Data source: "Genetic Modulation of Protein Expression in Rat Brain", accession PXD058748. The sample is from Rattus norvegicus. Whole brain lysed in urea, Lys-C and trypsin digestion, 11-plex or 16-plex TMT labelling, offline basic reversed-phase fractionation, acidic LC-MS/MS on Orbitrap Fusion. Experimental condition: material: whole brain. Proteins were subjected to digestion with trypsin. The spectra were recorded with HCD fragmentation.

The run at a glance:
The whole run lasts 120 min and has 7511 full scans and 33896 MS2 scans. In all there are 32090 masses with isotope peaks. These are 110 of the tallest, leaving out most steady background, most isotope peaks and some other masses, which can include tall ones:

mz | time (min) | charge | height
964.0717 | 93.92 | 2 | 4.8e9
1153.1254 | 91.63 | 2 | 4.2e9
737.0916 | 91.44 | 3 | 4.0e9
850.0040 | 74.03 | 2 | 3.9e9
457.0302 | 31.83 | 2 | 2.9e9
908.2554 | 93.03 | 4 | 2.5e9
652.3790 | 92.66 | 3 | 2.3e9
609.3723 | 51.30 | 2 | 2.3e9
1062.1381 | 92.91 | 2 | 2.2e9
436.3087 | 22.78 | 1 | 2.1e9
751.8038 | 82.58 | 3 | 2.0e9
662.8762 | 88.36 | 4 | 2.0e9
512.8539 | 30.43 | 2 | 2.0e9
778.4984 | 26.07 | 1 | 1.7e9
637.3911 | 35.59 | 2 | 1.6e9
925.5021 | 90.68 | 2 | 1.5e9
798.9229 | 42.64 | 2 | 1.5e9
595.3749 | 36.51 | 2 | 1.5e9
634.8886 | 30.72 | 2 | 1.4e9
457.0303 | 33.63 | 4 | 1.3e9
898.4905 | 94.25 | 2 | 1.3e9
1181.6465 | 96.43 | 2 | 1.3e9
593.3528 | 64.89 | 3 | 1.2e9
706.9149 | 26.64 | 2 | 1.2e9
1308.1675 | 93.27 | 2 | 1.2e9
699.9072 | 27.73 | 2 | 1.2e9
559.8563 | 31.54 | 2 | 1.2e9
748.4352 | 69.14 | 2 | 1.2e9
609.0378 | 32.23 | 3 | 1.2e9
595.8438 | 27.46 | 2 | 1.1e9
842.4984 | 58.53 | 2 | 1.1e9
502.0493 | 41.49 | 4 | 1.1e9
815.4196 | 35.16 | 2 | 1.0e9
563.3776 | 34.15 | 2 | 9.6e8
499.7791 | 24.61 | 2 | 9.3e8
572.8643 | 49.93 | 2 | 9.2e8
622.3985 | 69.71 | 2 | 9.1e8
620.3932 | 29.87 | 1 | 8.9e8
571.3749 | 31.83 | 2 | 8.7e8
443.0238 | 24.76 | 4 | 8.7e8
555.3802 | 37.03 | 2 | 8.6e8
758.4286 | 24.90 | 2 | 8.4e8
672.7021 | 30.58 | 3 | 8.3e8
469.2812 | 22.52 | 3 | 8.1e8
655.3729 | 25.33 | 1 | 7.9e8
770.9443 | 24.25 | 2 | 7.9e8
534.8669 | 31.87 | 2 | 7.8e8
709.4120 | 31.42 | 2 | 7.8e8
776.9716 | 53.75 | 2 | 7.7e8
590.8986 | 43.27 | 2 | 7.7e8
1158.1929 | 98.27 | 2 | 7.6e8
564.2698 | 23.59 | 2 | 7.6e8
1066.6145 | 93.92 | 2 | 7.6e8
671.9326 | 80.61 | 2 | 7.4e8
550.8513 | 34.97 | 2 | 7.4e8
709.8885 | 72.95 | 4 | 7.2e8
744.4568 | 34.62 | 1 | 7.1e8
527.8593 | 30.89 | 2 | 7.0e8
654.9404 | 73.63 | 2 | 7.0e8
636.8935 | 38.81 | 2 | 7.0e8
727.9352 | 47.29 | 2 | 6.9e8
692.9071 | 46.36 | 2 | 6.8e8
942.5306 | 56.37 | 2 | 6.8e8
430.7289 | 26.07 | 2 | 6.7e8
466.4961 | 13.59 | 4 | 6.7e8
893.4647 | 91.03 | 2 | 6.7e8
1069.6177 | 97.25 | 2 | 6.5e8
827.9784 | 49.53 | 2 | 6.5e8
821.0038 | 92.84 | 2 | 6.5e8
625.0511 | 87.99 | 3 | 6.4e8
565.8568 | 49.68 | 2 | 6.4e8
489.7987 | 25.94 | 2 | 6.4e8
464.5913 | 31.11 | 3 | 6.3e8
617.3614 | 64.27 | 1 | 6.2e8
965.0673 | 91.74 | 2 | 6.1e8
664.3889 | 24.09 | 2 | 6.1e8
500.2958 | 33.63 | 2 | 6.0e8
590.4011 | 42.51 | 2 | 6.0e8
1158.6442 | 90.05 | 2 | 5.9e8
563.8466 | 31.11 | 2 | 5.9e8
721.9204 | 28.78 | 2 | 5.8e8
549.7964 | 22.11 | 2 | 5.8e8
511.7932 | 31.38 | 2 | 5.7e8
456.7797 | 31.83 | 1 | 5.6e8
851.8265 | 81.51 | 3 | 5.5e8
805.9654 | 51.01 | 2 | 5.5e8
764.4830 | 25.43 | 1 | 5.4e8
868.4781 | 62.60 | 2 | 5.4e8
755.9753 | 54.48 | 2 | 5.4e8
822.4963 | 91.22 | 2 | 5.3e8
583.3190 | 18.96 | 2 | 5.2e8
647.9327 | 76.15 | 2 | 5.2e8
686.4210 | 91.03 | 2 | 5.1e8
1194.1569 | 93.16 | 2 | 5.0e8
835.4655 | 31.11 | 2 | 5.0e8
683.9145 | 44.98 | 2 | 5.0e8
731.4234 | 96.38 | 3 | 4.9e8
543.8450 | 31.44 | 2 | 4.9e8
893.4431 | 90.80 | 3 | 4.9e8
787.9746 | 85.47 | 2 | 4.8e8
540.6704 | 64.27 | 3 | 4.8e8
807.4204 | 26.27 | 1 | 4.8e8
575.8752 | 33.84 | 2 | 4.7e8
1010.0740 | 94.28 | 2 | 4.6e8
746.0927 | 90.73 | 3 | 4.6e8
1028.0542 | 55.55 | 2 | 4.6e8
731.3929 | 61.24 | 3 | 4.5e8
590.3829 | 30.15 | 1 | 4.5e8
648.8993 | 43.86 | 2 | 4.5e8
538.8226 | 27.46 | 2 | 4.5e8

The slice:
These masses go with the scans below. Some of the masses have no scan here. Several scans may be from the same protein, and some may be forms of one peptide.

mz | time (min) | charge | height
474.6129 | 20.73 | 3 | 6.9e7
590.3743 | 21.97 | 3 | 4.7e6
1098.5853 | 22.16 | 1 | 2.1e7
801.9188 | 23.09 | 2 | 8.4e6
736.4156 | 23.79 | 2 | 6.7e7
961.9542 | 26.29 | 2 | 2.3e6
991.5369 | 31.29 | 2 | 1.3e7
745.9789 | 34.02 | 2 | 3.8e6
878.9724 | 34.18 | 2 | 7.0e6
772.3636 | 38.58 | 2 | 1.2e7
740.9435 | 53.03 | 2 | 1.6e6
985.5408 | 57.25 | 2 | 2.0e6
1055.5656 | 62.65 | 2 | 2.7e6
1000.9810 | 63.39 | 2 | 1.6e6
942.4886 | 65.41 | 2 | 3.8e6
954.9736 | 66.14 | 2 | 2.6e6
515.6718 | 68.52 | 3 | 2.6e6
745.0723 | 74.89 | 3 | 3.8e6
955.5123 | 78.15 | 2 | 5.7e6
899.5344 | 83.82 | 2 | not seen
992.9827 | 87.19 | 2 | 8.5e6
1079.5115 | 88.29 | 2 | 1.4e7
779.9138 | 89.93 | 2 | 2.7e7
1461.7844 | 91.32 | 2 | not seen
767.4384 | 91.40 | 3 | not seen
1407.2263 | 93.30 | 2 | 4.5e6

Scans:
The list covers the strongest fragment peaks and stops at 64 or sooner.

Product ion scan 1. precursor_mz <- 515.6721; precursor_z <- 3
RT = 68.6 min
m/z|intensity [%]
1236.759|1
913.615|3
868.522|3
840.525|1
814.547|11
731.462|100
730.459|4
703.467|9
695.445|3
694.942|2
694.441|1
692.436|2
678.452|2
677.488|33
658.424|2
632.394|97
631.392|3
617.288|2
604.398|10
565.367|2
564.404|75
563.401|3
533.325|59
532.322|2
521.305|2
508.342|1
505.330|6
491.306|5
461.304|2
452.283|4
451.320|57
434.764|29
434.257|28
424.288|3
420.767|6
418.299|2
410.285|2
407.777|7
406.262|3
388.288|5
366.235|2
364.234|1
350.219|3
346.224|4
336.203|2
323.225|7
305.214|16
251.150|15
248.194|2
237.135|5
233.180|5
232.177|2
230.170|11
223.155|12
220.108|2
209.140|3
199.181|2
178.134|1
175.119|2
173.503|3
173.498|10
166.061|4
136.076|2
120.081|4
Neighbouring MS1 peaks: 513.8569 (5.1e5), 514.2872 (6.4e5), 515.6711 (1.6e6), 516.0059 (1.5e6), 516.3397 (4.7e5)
Sequences that fit:
1. (tmtpro)-EVVVHLLK(tmtpro)	very strong, 99%
Peak annotations:
209.14,internal VH-CO
223.16,internal HL-CO
237.14,internal VH
251.15,internal HL
305.21,whole tag
336.20,internal VVH
350.22,internal VHL
364.23,internal HLL
406.26,a1
407.78,y4++
434.26,b1
434.76,b5++
451.32,y1
491.31,b6++
505.33,a2
533.33,b2
564.40,y2
604.40,a3
632.39,b3
677.49,y3
703.47,a4
731.46,b4
814.55,y4
840.53,a5
868.52,b5
913.62,y5

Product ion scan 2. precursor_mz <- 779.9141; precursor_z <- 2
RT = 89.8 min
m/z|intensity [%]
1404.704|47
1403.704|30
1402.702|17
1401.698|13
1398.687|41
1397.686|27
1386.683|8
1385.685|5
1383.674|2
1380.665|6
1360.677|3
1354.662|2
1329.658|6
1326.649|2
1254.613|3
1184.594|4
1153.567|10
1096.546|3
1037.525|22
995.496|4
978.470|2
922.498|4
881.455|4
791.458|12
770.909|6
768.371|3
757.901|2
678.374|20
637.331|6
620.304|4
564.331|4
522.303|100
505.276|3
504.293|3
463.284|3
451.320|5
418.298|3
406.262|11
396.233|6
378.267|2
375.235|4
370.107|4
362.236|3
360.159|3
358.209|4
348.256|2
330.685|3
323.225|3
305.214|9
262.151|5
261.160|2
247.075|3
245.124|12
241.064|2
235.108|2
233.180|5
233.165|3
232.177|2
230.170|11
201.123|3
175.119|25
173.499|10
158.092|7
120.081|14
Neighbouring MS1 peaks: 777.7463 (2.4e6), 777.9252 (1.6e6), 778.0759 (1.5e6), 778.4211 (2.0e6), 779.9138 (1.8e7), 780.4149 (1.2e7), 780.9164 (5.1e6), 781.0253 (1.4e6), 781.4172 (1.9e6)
Sequences that fit:
1. (tmtpro)-TGTNLMDFLSR	very strong, 99%
Peak annotations:
120.08,imm(F)
158.09,y1-NH3
175.12,y1
201.12,internal LS
233.17,internal FL-CO
245.12,y2-NH3
247.08,internal MD
261.16,internal FL
262.15,y2
305.21,whole tag
358.21,y3-NH3
360.16,internal LMD
375.24,y3
378.27,a1
406.26,b1
463.28,b2
504.29,y4-H2O
505.28,y4-NH3
522.30,y4
564.33,b3
620.30,y5-NH3
637.33,y5
678.37,b4
768.37,y6
770.91,precursor-H2O++
791.46,b5
881.46,y7
922.50,b6
978.47,y8-NH3
995.50,y8
1037.53,b7
1096.55,y9
1153.57,y10
1184.59,b8

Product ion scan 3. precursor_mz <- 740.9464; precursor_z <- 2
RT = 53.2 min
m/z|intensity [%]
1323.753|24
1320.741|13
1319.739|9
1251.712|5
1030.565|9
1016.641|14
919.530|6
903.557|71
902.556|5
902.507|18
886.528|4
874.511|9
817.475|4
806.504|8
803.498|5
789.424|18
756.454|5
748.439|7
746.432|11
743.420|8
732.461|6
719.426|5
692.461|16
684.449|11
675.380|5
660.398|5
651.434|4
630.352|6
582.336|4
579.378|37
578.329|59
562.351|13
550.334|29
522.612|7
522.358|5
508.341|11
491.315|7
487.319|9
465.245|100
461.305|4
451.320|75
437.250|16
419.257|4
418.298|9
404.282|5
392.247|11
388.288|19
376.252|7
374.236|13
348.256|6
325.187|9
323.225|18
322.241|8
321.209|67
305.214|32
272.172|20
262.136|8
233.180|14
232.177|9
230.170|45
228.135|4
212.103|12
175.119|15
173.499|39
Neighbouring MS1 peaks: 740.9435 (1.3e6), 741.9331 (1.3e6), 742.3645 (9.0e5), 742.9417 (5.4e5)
Sequences that fit:
1. (tmtpro)-C(cam)LPNLQK(tmtpro)	very strong, 99%
Peak annotations:
212.10,internal PN
228.14,internal NL
305.21,whole tag
325.19,internal LPN
437.25,a1
451.32,y1
465.25,b1
550.33,a2
562.35,y2-NH3
578.33,b2
579.38,y2
675.38,b3
692.46,y3
789.42,b4
806.50,y4
874.51,a5
886.53,y5-NH3
902.51,b5
903.56,y5
1016.64,y6
1030.57,b6

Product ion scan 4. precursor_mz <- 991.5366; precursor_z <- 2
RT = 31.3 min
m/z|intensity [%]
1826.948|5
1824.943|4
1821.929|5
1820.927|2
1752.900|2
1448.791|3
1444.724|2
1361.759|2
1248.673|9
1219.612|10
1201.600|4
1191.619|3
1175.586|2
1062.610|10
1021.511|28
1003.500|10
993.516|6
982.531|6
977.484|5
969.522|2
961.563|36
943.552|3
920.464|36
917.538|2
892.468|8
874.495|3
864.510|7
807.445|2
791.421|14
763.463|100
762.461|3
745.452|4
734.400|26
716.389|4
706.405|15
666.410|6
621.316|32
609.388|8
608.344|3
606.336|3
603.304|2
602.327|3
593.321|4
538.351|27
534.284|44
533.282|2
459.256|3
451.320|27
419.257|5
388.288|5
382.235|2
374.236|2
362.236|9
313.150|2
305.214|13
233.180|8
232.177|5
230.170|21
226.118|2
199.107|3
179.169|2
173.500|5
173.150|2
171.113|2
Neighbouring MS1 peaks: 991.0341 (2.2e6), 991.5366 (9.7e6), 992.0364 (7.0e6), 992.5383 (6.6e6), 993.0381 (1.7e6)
Sequences that fit:
1. (tmtpro)-GGDSIGETPTPGASK(tmtpro)	very strong, 99%
Peak annotations:
171.11,internal IG
199.11,internal TP
226.12,internal PGA
305.21,whole tag
313.15,internal PGAS
362.24,b1
419.26,b2
451.32,y1
534.28,b3
538.35,y2
593.32,a4
603.30,b4-H2O
609.39,y3
621.32,b4
666.41,y4
706.41,a5
716.39,b5-H2O
734.40,b5
745.45,y5-H2O
763.46,y5
791.42,b6
864.51,y6
892.47,a7
920.46,b7
943.55,y7-H2O
961.56,y7
982.53,precursor-H2O++
993.52,a8
1003.50,b8-H2O
1021.51,b8
1062.61,y8
1191.62,a10
1201.60,b10-H2O
1219.61,b10
1248.67,y10
1361.76,y11
1444.72,b13
1448.79,y12

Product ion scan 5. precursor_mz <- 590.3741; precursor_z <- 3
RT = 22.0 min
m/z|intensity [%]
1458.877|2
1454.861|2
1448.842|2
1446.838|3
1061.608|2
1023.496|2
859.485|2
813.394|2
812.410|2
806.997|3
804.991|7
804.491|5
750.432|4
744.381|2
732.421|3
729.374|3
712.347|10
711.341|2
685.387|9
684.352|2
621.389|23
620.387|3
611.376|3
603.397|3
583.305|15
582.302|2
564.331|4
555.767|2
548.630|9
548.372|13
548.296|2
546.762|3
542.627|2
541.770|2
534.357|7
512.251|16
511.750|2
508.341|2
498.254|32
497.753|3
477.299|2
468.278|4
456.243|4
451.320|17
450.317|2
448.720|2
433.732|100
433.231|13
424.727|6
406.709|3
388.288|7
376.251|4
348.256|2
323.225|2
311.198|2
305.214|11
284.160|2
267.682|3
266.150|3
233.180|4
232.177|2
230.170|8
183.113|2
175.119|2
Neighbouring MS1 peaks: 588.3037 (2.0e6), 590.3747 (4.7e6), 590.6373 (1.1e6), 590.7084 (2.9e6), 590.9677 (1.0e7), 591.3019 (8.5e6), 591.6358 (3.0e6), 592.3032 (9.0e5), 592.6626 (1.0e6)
Sequences that fit:
1. (tmtpro)-ATSPQK(tmtpro)PK(tmtpro)	strong, 90%
Peak annotations:
305.21,whole tag
348.26,a1
376.25,b1
451.32,y1
477.30,b2
548.37,y2
564.33,b3
603.40,y5++
611.38,b6++

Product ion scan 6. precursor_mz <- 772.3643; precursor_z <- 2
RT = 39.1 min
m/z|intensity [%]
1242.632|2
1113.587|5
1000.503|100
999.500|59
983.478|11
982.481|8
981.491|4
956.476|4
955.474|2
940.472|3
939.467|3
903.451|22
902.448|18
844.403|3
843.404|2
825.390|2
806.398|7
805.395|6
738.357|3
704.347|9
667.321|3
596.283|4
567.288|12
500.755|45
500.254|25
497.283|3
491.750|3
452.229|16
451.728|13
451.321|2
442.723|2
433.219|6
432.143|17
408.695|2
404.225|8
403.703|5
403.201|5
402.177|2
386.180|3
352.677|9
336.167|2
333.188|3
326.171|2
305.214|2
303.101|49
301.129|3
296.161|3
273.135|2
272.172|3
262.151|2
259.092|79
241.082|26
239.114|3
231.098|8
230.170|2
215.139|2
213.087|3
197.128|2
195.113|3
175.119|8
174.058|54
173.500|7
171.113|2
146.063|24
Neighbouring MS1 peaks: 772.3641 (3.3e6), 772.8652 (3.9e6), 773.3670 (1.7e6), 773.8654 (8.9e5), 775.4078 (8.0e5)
Sequences that fit:
1. (ac)-MEEIPPTHYAASR	very strong, 99%
Peak annotations:
146.06,a1
174.06,b1
175.12,y1
195.11,internal PP
231.10,internal EE-CO
239.11,internal TH
241.08,internal EE-H2O
259.09,internal EE
262.15,y2
273.14,internal HY-CO
296.16,internal PPT
301.13,internal HY
303.10,b2
333.19,y3
336.17,internal PTH
352.68,y6++
402.18,internal THY
403.20,y7++
404.23,y4
432.14,b3
433.22,internal PPTH
442.72,y8-H2O++
451.73,y8++
500.25,y9++
567.29,y5
596.28,internal PPTHY
667.32,internal PPTHYA
704.35,y6
805.40,y7
902.45,y8
981.49,y9-H2O
982.48,y9-NH3
999.50,y9

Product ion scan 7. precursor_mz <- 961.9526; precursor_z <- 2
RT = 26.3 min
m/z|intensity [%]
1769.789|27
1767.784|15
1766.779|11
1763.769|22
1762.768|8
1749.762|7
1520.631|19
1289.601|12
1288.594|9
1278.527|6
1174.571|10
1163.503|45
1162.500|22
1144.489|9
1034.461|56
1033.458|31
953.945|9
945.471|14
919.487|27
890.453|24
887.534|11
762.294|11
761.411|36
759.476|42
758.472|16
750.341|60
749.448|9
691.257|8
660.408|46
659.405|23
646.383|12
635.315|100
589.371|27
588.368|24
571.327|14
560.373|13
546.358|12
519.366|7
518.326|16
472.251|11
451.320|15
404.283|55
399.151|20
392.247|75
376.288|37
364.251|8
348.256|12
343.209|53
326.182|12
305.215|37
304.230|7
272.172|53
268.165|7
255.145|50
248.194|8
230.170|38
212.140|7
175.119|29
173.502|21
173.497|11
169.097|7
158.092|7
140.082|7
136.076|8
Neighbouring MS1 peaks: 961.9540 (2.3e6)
Sequences that fit:
1. (tmtpro)-VNQDEPADDYEAPR	very strong, 99%
Peak annotations:
136.08,imm(Y)
158.09,y1-NH3
169.10,internal PA
175.12,y1
255.15,y2-NH3
272.17,y2
305.22,whole tag
326.18,y3-NH3
343.21,y3
376.29,a1
399.15,internal PADD
404.28,b1
472.25,y4
518.33,b2
635.32,y5
646.38,b3
691.26,internal PADDYE
750.34,y6
761.41,b4
890.45,b5
1033.46,y9
1144.49,y10-H2O
1162.50,y10
1288.59,b9
1289.60,b9 13C

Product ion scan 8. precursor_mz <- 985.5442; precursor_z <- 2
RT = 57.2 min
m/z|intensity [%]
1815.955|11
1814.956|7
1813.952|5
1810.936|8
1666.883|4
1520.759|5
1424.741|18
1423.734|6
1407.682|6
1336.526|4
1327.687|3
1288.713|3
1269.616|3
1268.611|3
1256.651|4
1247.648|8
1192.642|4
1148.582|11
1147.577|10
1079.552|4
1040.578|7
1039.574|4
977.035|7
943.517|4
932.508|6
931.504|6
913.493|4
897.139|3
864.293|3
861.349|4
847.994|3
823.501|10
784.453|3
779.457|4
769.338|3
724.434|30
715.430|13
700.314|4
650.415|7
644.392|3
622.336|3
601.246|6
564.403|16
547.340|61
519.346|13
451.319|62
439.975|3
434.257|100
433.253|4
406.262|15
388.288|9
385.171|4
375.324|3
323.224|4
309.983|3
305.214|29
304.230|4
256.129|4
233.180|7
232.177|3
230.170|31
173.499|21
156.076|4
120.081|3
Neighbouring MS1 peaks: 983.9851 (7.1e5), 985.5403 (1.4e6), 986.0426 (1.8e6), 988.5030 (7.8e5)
Sequences that fit:
1. (tmtpro)-ELPASESEVC(cam)IK(tmtpro)	very strong, 99%
Peak annotations:
256.13,internal PAS
305.21,whole tag
385.17,internal PASE
406.26,a1
434.26,b1
451.32,y1
519.35,a2
547.34,b2
564.40,y2
601.25,internal PASESE
644.39,b3
715.43,b4
724.43,y3
784.45,b5-H2O
823.50,y4
913.49,b6-H2O
931.50,b6
932.51,b6 13C
977.04,precursor-NH3++
1039.57,y6
1147.58,b8
1148.58,b8 13C
1423.73,y10

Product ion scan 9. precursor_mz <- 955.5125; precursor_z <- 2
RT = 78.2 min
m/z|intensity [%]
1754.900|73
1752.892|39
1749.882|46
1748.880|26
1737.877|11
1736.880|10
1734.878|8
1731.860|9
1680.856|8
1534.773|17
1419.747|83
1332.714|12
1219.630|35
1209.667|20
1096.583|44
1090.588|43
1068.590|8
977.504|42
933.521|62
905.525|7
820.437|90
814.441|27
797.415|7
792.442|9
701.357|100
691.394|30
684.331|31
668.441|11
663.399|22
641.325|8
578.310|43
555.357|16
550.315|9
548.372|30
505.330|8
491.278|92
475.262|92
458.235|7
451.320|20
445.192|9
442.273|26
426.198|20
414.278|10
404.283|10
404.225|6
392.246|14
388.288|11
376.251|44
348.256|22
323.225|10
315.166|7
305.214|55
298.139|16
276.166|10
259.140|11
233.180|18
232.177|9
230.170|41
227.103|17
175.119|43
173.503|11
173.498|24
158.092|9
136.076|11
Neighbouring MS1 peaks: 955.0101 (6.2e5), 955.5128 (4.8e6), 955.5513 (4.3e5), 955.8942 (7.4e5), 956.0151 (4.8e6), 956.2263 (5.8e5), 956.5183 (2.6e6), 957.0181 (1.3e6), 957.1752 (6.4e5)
Sequences that fit:
1. (tmtpro)-ADSIEIYIPEAQTR	very strong, 99%
Peak annotations:
136.08,imm(Y)
158.09,y1-NH3
175.12,y1
227.10,internal PE
259.14,y2-NH3
276.17,y2
298.14,internal PEA
305.21,whole tag
348.26,a1
376.25,b1
404.23,y3
426.20,internal PEAQ
445.19,internal DSIE
458.24,y4-NH3
475.26,y4
491.28,b2
550.32,a3
578.31,b3
663.40,a4
684.33,y6-NH3
691.39,b4
701.36,y6
792.44,a5
797.42,y7-NH3
814.44,y7
820.44,b5
905.53,a6
933.52,b6
977.50,y8
1068.59,a7
1090.59,y9
1096.58,b7
1209.67,b8
1219.63,y10
1332.71,y11
1419.75,y12
1534.77,y13

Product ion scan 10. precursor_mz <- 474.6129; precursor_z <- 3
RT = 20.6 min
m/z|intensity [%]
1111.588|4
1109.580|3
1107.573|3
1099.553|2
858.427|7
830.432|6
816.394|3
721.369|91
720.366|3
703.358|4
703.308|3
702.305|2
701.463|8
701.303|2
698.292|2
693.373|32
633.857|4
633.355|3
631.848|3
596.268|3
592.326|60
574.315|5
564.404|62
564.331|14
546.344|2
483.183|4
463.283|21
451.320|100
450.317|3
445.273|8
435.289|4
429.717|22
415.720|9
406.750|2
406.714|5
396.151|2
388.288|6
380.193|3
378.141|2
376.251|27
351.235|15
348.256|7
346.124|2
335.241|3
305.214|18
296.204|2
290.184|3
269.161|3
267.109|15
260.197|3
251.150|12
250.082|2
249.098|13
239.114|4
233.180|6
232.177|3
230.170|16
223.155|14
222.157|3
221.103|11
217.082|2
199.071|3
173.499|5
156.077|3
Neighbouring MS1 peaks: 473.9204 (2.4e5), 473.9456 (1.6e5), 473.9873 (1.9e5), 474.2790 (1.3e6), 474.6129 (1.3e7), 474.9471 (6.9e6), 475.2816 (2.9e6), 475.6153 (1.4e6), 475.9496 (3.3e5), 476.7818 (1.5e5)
Sequences that fit:
1. (tmtpro)-ASEEHLK(tmtpro)	very strong, 99%
Peak annotations:
199.07,internal SE-H2O
217.08,internal SE
223.16,internal HL-CO
239.11,internal EH-CO
249.10,internal EH-H2O
251.15,internal HL
267.11,internal EH
305.21,whole tag
346.12,internal SEE
348.26,a1
351.24,y3++
376.25,b1
378.14,internal EEH-H2O
380.19,internal EHL
396.15,internal EEH
406.75,y4-H2O++
429.72,b5++
435.29,a2
445.27,b2-H2O
451.32,y1
463.28,b2
483.18,internal SEEH
564.33,a3
564.40,y2
574.32,b3-H2O
592.33,b3
693.37,a4
701.46,y3
703.36,b4-H2O
721.37,b4
830.43,a5
858.43,b5

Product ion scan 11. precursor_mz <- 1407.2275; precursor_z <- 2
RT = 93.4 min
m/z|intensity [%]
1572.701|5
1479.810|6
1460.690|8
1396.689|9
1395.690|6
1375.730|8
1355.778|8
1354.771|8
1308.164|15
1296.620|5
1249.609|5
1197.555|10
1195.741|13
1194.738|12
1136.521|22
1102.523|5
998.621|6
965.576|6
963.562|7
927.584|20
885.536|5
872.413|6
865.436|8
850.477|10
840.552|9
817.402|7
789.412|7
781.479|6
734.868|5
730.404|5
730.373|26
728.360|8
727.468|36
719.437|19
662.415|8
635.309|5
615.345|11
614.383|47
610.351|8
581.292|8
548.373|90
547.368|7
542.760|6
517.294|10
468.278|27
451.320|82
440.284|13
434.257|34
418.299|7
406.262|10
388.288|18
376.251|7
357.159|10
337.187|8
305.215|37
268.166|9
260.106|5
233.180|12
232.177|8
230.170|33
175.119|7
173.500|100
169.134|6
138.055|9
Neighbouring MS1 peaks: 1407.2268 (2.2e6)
Sequences that fit:
1. (tmtpro)-EM(ox)FGSGTAC(cam)VVC(cam)PVASILYK(tmtpro)	very strong, 99%
Peak annotations:
268.17,internal PVA
305.22,whole tag
357.16,internal VC(cam)P
406.26,a1
434.26,b1
451.32,y1
468.28,internal PVASI
517.29,b2-CH4SO
581.29,b2
614.38,y2
727.47,y3
728.36,b3
840.55,y4
865.44,b6-CH4SO
872.41,b5
927.58,y5
998.62,y6
1194.74,y8
1195.74,y8 13C
1197.56,b9-CH4SO
1296.62,b10-CH4SO
1354.77,y9
1355.78,y9 13C
1395.69,b11-CH4SO
1396.69,b11-CH4SO 13C

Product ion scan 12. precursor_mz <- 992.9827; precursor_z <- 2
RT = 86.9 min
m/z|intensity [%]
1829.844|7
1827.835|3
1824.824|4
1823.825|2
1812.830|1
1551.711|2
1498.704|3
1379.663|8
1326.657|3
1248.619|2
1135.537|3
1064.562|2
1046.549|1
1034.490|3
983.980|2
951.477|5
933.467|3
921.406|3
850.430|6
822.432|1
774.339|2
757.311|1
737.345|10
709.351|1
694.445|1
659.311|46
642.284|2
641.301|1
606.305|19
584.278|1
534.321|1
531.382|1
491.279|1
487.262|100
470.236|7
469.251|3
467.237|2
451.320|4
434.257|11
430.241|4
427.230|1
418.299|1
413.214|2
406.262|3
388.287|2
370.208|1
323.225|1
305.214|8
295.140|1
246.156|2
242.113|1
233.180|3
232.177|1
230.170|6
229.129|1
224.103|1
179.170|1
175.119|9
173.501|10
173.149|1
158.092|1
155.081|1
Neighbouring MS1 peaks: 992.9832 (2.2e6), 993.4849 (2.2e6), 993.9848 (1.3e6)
Sequences that fit:
1. (tmtpro)-EGDMLTLFDGDGPSAR	very strong, 99%
Peak annotations:
155.08,internal GP
158.09,y1-NH3
175.12,y1
224.10,internal GPS-H2O
229.13,y2-NH3
242.11,internal GPS
246.16,y2
305.21,whole tag
406.26,a1
413.21,y4-NH3
430.24,y4
434.26,b1
469.25,y5-H2O
470.24,y5-NH3
487.26,y5
491.28,b2
584.28,y6-H2O
606.31,b3
641.30,y7-H2O
642.28,y7-NH3
659.31,y7
709.35,a4
737.35,b4
757.31,y8-NH3
774.34,y8
822.43,a5
850.43,b5
921.41,y9
933.47,b6-H2O
951.48,b6
983.98,precursor-H2O++
1034.49,y10
1046.55,b7-H2O
1064.56,b7
1135.54,y11
1248.62,y12
1326.66,b9
1379.66,y13
1498.70,b11
1551.71,y15

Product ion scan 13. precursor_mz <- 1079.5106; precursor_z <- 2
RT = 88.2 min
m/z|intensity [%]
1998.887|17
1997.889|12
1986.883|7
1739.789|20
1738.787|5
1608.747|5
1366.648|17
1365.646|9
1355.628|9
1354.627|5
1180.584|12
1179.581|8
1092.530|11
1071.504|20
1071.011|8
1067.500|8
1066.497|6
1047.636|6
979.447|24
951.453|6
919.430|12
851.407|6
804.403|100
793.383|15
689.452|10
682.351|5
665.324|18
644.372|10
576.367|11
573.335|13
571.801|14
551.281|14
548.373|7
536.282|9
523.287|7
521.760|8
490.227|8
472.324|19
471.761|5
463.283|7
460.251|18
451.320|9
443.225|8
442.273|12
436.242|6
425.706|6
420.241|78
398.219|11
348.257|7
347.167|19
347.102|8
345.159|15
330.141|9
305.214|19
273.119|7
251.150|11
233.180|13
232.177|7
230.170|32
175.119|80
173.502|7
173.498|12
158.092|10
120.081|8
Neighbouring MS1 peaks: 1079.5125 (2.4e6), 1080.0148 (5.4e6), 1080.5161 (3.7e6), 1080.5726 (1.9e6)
Sequences that fit:
1. (tmtpro)-DMNQGELFDC(cam)ALLGDR	very strong, 99%
Peak annotations:
120.08,imm(F)
158.09,y1-NH3
175.12,y1
273.12,y2-NH3
305.21,whole tag
330.14,y3-NH3
345.16,internal C(cam)AL
347.10,internal DC(cam)A
347.17,y3
420.24,b1
443.23,y4-NH3
460.25,y4
523.29,a2
551.28,b2
573.34,y5
644.37,y6
665.32,b3
793.38,b4
804.40,y7
919.43,y8
951.45,a6
979.45,b6
1066.50,y9
1067.50,y9 13C
1071.01,precursor-NH3++
1092.53,b7
1179.58,y10
1354.63,b9
1365.65,y12
1738.79,y15

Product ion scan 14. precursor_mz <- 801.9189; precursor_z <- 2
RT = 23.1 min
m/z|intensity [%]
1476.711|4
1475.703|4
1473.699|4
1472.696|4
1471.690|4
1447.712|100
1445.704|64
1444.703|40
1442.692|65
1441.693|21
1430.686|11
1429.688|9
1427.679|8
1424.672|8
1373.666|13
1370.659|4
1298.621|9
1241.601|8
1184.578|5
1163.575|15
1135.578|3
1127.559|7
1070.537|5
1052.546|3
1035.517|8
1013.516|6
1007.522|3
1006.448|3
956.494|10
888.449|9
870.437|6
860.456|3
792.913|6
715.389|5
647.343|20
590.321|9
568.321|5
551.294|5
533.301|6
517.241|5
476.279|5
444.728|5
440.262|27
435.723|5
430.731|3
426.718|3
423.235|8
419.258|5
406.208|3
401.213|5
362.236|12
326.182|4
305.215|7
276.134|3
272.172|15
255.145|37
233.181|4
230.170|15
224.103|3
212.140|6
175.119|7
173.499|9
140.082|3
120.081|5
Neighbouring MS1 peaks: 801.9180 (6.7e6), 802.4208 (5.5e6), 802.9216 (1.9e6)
Sequences that fit:
1. (tmtpro)-GGGGGGPGSFQPAPR	very strong, 99%
Peak annotations:
120.08,imm(F)
175.12,y1
255.15,y2-NH3
272.17,y2
305.22,whole tag
326.18,y3-NH3
362.24,b1
419.26,b2
423.24,y4-NH3
440.26,y4
476.28,b3
517.24,internal PGSFQ
533.30,b4
551.29,y5-NH3
568.32,y5
590.32,b5
647.34,b6
715.39,y6
792.91,precursor-H2O++
860.46,a9
870.44,b9-H2O
888.45,b9
956.49,y9
1007.52,a10
1013.52,y10
1035.52,b10
1070.54,y11
1127.56,y12
1135.58,a11
1163.58,b11
1184.58,y13
1241.60,y14

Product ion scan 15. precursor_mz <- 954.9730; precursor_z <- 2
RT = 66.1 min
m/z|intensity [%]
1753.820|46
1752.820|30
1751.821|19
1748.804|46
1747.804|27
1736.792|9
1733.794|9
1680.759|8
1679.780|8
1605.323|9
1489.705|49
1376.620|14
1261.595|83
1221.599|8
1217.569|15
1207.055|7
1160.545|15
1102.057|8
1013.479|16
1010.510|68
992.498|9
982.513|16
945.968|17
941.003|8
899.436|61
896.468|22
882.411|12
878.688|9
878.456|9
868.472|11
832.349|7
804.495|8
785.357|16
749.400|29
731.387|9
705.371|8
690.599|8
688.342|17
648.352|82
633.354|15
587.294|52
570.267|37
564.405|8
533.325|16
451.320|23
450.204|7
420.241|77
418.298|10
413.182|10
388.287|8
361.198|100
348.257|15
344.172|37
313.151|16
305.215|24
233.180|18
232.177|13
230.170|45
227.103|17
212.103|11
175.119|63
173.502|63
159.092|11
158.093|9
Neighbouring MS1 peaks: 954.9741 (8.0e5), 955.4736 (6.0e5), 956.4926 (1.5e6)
Sequences that fit:
1. (tmtpro)-DLDTFNPNTPEWR	very strong, 99%
Peak annotations:
158.09,y1-NH3
159.09,imm(W)
175.12,y1
212.10,internal NP
227.10,internal PE
305.22,whole tag
313.15,internal PNT
344.17,y2-NH3
361.20,y2
413.18,internal PEW
420.24,b1
533.33,b2
570.27,y4-NH3
587.29,y4
648.35,b3
688.34,y5
731.39,b4-H2O
749.40,b4
785.36,y6-NH3
868.47,a5
878.46,b5-H2O
882.41,y7-NH3
896.47,b5
899.44,y7
945.97,precursor-H2O++
982.51,a6
992.50,b6-H2O
1010.51,b6
1013.48,y8
1160.55,y9
1221.60,b8
1261.60,y10
1376.62,y11
1489.71,y12

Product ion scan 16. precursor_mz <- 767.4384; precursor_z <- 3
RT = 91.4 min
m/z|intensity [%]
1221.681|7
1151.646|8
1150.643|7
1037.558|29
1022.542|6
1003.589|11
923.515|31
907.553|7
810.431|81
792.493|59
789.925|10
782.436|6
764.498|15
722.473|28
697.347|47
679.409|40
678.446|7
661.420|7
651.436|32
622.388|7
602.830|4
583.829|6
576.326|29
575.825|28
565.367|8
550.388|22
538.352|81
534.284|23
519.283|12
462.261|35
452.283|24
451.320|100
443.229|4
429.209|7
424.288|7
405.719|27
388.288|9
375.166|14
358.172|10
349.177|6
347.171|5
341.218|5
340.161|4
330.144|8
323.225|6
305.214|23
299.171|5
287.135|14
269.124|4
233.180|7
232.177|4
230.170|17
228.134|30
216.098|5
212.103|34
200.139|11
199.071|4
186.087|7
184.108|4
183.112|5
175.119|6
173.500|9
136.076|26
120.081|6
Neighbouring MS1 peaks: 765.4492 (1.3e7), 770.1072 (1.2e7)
Sequences that fit:
1. (tmtpro)-NDYLLNLAATNAAISK(tmtpro)	very strong, 99%
Peak annotations:
136.08,imm(Y)
186.09,internal NA
200.14,internal LN-CO
216.10,internal TN
228.13,internal LN
269.12,internal ATN-H2O
287.14,internal ATN
299.17,internal NLA
305.21,whole tag
341.22,internal LLN
358.17,internal AATN
451.32,y1
534.28,b2
538.35,y2
651.44,y3
697.35,b3
722.47,y4
782.44,a4
810.43,b4
907.55,y6
923.52,b5
1037.56,b6
1150.64,b7
1151.65,b7 13C
1221.68,b8

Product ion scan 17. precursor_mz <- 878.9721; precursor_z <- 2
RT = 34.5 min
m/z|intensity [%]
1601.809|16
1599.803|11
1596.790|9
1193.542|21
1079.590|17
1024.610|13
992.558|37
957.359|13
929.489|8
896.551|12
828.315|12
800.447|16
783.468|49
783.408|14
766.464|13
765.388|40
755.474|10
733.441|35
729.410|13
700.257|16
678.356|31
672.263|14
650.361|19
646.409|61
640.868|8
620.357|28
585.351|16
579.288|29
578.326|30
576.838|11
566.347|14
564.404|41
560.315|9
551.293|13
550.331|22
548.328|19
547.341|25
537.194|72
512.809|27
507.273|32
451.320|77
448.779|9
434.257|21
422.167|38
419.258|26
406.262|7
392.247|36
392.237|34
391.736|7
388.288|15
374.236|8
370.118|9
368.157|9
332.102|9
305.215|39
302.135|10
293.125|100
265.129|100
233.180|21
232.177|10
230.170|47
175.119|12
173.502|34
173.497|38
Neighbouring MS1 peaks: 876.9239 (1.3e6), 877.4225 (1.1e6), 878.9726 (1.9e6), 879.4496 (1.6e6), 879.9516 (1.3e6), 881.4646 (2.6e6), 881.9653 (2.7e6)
Sequences that fit:
1. (tmtpro)-NC(cam)VSPESDIK(tmtpro)	very strong, 99%
Peak annotations:
305.22,whole tag
419.26,b1
451.32,y1
551.29,a2
564.40,y2
579.29,b2
650.36,a3
678.36,b3
765.39,b4
766.46,y4
992.56,y6
1079.59,y7
1193.54,b8

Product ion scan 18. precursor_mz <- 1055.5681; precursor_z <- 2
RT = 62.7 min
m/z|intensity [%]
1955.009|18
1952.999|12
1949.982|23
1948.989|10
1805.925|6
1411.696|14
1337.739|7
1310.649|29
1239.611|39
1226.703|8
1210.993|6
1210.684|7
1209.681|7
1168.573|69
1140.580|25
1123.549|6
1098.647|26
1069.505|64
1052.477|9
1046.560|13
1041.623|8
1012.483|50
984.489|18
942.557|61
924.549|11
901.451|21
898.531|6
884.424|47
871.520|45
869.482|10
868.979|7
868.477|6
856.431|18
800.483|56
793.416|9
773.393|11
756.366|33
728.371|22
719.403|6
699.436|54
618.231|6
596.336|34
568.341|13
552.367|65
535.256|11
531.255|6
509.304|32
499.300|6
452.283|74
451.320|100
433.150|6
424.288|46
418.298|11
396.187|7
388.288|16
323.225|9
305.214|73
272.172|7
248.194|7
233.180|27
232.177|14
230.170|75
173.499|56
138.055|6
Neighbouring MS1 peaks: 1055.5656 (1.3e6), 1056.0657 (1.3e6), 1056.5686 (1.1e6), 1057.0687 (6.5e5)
Sequences that fit:
1. (tmtpro)-FGSC(cam)QQGVAATFTK(tmtpro)	very strong, 99%
Peak annotations:
305.21,whole tag
424.29,a1
433.15,internal GSC(cam)Q
451.32,y1
452.28,b1
509.30,b2
552.37,y2
568.34,a3
596.34,b3
699.44,y3
728.37,a4
756.37,b4
800.48,y4
856.43,a5
871.52,y5
884.42,b5
924.55,y6-H2O
942.56,y6
984.49,a6
1012.48,b6
1041.62,y7
1046.56,precursor-H2O++
1052.48,b7-NH3
1069.51,b7
1098.65,y8
1140.58,a8
1168.57,b8
1209.68,y9-NH3
1210.68,y9-NH3 13C
1226.70,y9
1239.61,b9
1310.65,b10
1337.74,y10-NH3
1411.70,b11

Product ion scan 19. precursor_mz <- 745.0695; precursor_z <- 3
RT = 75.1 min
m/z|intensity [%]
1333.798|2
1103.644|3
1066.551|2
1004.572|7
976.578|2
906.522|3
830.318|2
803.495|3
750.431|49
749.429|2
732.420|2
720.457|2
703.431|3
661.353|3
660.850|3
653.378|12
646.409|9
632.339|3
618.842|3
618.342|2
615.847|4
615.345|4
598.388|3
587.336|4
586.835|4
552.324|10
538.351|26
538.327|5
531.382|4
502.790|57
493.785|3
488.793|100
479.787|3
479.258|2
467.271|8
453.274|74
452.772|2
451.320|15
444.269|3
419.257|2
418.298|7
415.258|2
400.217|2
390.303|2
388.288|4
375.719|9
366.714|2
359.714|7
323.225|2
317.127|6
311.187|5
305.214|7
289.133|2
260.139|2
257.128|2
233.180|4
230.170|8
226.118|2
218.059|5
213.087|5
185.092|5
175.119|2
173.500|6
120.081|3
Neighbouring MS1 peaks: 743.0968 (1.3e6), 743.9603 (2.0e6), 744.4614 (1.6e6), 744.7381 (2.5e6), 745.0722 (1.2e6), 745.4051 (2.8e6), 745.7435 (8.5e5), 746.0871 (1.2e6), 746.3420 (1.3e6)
Sequences that fit:
1. (tmtpro)-ILDGM(ox)FAVC(cam)GVPDSK(tmtpro)	very strong, 99%
Peak annotations:
120.08,imm(F)
305.21,whole tag
317.13,internal VC(cam)G
366.71,y4-H2O++
375.72,y4++
390.30,a1
418.30,b1
451.32,y1
531.38,b2
538.35,y2
646.41,b3
653.38,y3
703.43,b4
732.42,y4-H2O
750.43,y4
906.52,y6
1004.57,b7-CH4SO
1066.55,y7
1103.64,b8-CH4SO

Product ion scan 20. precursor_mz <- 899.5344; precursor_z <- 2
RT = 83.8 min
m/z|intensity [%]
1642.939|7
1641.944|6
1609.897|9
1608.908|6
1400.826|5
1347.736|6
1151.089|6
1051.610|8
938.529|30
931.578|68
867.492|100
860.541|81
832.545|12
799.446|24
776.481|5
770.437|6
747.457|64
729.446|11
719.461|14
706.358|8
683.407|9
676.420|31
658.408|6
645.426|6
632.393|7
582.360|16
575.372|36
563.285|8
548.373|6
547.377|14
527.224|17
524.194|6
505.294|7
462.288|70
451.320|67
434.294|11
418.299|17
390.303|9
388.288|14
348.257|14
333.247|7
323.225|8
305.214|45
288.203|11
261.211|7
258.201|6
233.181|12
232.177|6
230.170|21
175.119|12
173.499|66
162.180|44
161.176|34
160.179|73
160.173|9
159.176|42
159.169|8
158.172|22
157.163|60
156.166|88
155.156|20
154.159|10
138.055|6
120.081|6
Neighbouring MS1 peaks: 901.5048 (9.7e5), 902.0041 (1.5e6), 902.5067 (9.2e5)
Sequences that fit:
1. (tmtpro)-EIVTLAPSTMK(tmtpro)	strong, 90%
2. (tmtpro)-IEVTLAPSTMK(tmtpro)	very weak, 10%
Peak annotations (best match):
305.21,whole tag
434.29,y1-NH3
451.32,y1
582.36,y2
683.41,y3
719.46,a4
729.45,b4-H2O
747.46,b4
770.44,y4
832.55,a5
860.54,b5
867.49,y5
931.58,b6
938.53,y6
1051.61,y7

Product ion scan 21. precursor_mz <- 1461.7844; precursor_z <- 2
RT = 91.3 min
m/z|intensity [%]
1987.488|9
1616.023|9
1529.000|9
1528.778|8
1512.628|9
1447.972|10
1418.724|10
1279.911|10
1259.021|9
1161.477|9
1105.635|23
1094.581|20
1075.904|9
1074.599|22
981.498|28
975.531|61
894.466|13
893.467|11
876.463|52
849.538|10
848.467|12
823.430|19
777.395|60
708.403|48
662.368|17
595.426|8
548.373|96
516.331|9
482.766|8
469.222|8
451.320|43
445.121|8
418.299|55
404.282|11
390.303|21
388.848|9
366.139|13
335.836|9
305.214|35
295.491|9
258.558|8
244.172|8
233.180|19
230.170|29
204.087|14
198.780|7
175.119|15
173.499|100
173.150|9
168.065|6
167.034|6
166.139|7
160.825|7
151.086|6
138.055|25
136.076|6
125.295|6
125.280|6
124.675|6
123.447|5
Sequences that fit:
1. (tmtpro)-IEDDVVVTQDSPLILSADC(cam)PK(tmtpro)	very strong, 99%
Peak annotations:
305.21,whole tag
390.30,a1
418.30,b1
451.32,y1
548.37,y2
662.37,b3
708.40,y3
777.40,b4
823.43,y4
848.47,a5
876.46,b5
894.47,y5
975.53,b6
981.50,y6
1074.60,b7
1094.58,y7
1418.72,b10

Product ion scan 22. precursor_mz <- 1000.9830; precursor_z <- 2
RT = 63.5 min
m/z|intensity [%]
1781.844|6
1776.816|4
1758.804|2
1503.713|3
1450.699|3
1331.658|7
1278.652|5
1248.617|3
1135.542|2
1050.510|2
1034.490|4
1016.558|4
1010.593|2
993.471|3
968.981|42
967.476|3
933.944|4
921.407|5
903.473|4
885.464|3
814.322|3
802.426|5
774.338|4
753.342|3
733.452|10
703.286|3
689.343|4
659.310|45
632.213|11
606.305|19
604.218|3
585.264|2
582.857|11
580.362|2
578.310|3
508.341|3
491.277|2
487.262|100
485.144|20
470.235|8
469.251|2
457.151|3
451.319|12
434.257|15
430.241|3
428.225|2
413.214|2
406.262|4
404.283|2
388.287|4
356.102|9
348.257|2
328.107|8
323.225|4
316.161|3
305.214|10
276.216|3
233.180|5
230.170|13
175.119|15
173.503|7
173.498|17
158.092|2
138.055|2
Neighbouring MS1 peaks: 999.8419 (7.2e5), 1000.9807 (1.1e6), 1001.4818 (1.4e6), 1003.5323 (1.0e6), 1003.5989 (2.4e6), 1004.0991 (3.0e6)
Against scan 12, the neutral mass is about 16.00 Da heavier. Recurring here: scan 12's y4, y5, y7, y8, y9, y10, y11 and y12. Moved by the same mass: that scan's b4 to 753.34, b6 to 967.48.
Sequences that fit:
1. (tmtpro)-EGDM(ox)LTLFDGDGPSAR	very strong, 99%
Peak annotations:
158.09,y1-NH3
175.12,y1
305.21,whole tag
316.16,y3-NH3
406.26,a1
413.21,y4-NH3
430.24,y4
434.26,b1
469.25,y5-H2O
470.24,y5-NH3
487.26,y5
491.28,b2
578.31,a3
585.26,y6-NH3
606.31,b3
659.31,y7
689.34,b4-CH4SO
753.34,b4
774.34,y8
802.43,b5-CH4SO
903.47,b6-CH4SO
921.41,y9
967.48,b6
968.98,precursor-CH4SO++
1016.56,b7-CH4SO
1034.49,y10
1135.54,y11
1248.62,y12
1278.65,b9-CH4SO
1331.66,y13-CH4SO
1450.70,b11-CH4SO
1503.71,y15-CH4SO

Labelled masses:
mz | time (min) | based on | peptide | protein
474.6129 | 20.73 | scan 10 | (tmtpro)-ASEEHLK(tmtpro) | Nme2
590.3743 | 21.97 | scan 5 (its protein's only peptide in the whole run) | (tmtpro)-ATSPQK(tmtpro)PK(tmtpro) | Mobp (rests on one peptide)
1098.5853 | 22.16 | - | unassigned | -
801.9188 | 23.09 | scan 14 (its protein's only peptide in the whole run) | (tmtpro)-GGGGGGPGSFQPAPR | Purine rich element binding protein B (A0A8I5ZNK4) (rests on one peptide)
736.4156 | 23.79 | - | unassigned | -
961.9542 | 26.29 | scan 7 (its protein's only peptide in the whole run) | (tmtpro)-VNQDEPADDYEAPR | Arhgef4 (rests on one peptide)
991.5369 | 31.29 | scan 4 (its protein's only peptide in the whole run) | (tmtpro)-GGDSIGETPTPGASK(tmtpro) | Sf3b1 (rests on one peptide)
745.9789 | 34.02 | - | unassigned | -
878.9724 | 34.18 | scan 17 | (tmtpro)-NC(cam)VSPESDIK(tmtpro) | Slc22a23
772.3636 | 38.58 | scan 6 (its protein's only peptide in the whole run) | (ac)-MEEIPPTHYAASR | Lxn (rests on one peptide)
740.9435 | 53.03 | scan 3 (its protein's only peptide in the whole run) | (tmtpro)-C(cam)LPNLQK(tmtpro) | Lrrtm4 (rests on one peptide)
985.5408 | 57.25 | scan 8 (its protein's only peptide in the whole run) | (tmtpro)-ELPASESEVC(cam)IK(tmtpro) | Pde4b (or a close relative) (rests on one peptide)
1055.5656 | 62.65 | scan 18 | (tmtpro)-FGSC(cam)QQGVAATFTK(tmtpro) | Itga6
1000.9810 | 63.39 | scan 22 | (tmtpro)-EGDM(ox)LTLFDGDGPSAR | Sez6l2
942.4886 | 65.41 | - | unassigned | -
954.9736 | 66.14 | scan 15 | (tmtpro)-DLDTFNPNTPEWR | Sorcs2
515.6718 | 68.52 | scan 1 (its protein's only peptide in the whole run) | (tmtpro)-EVVVHLLK(tmtpro) | Herc4 (rests on one peptide)
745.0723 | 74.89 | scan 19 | (tmtpro)-ILDGM(ox)FAVC(cam)GVPDSK(tmtpro) | Hars1
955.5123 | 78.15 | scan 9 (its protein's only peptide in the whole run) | (tmtpro)-ADSIEIYIPEAQTR | Dlgap2 (or a close relative) (rests on one peptide)
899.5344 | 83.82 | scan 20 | (tmtpro)-EIVTLAPSTMK(tmtpro) | a variant or close relative of Actg1
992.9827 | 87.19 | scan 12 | (tmtpro)-EGDMLTLFDGDGPSAR | Sez6l2
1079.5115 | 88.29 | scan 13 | (tmtpro)-DMNQGELFDC(cam)ALLGDR | Vcpip1
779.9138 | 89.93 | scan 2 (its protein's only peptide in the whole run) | (tmtpro)-TGTNLMDFLSR | Apoa2 (rests on one peptide)
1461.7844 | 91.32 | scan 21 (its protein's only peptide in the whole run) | (tmtpro)-IEDDVVVTQDSPLILSADC(cam)PK(tmtpro) | Xpnpep3 (rests on one peptide)
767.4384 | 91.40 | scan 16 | (tmtpro)-NDYLLNLAATNAAISK(tmtpro) | Srgap3
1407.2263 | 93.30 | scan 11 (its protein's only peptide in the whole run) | (tmtpro)-EM(ox)FGSGTAC(cam)VVC(cam)PVASILYK(tmtpro) | Bcat1 (rests on one peptide)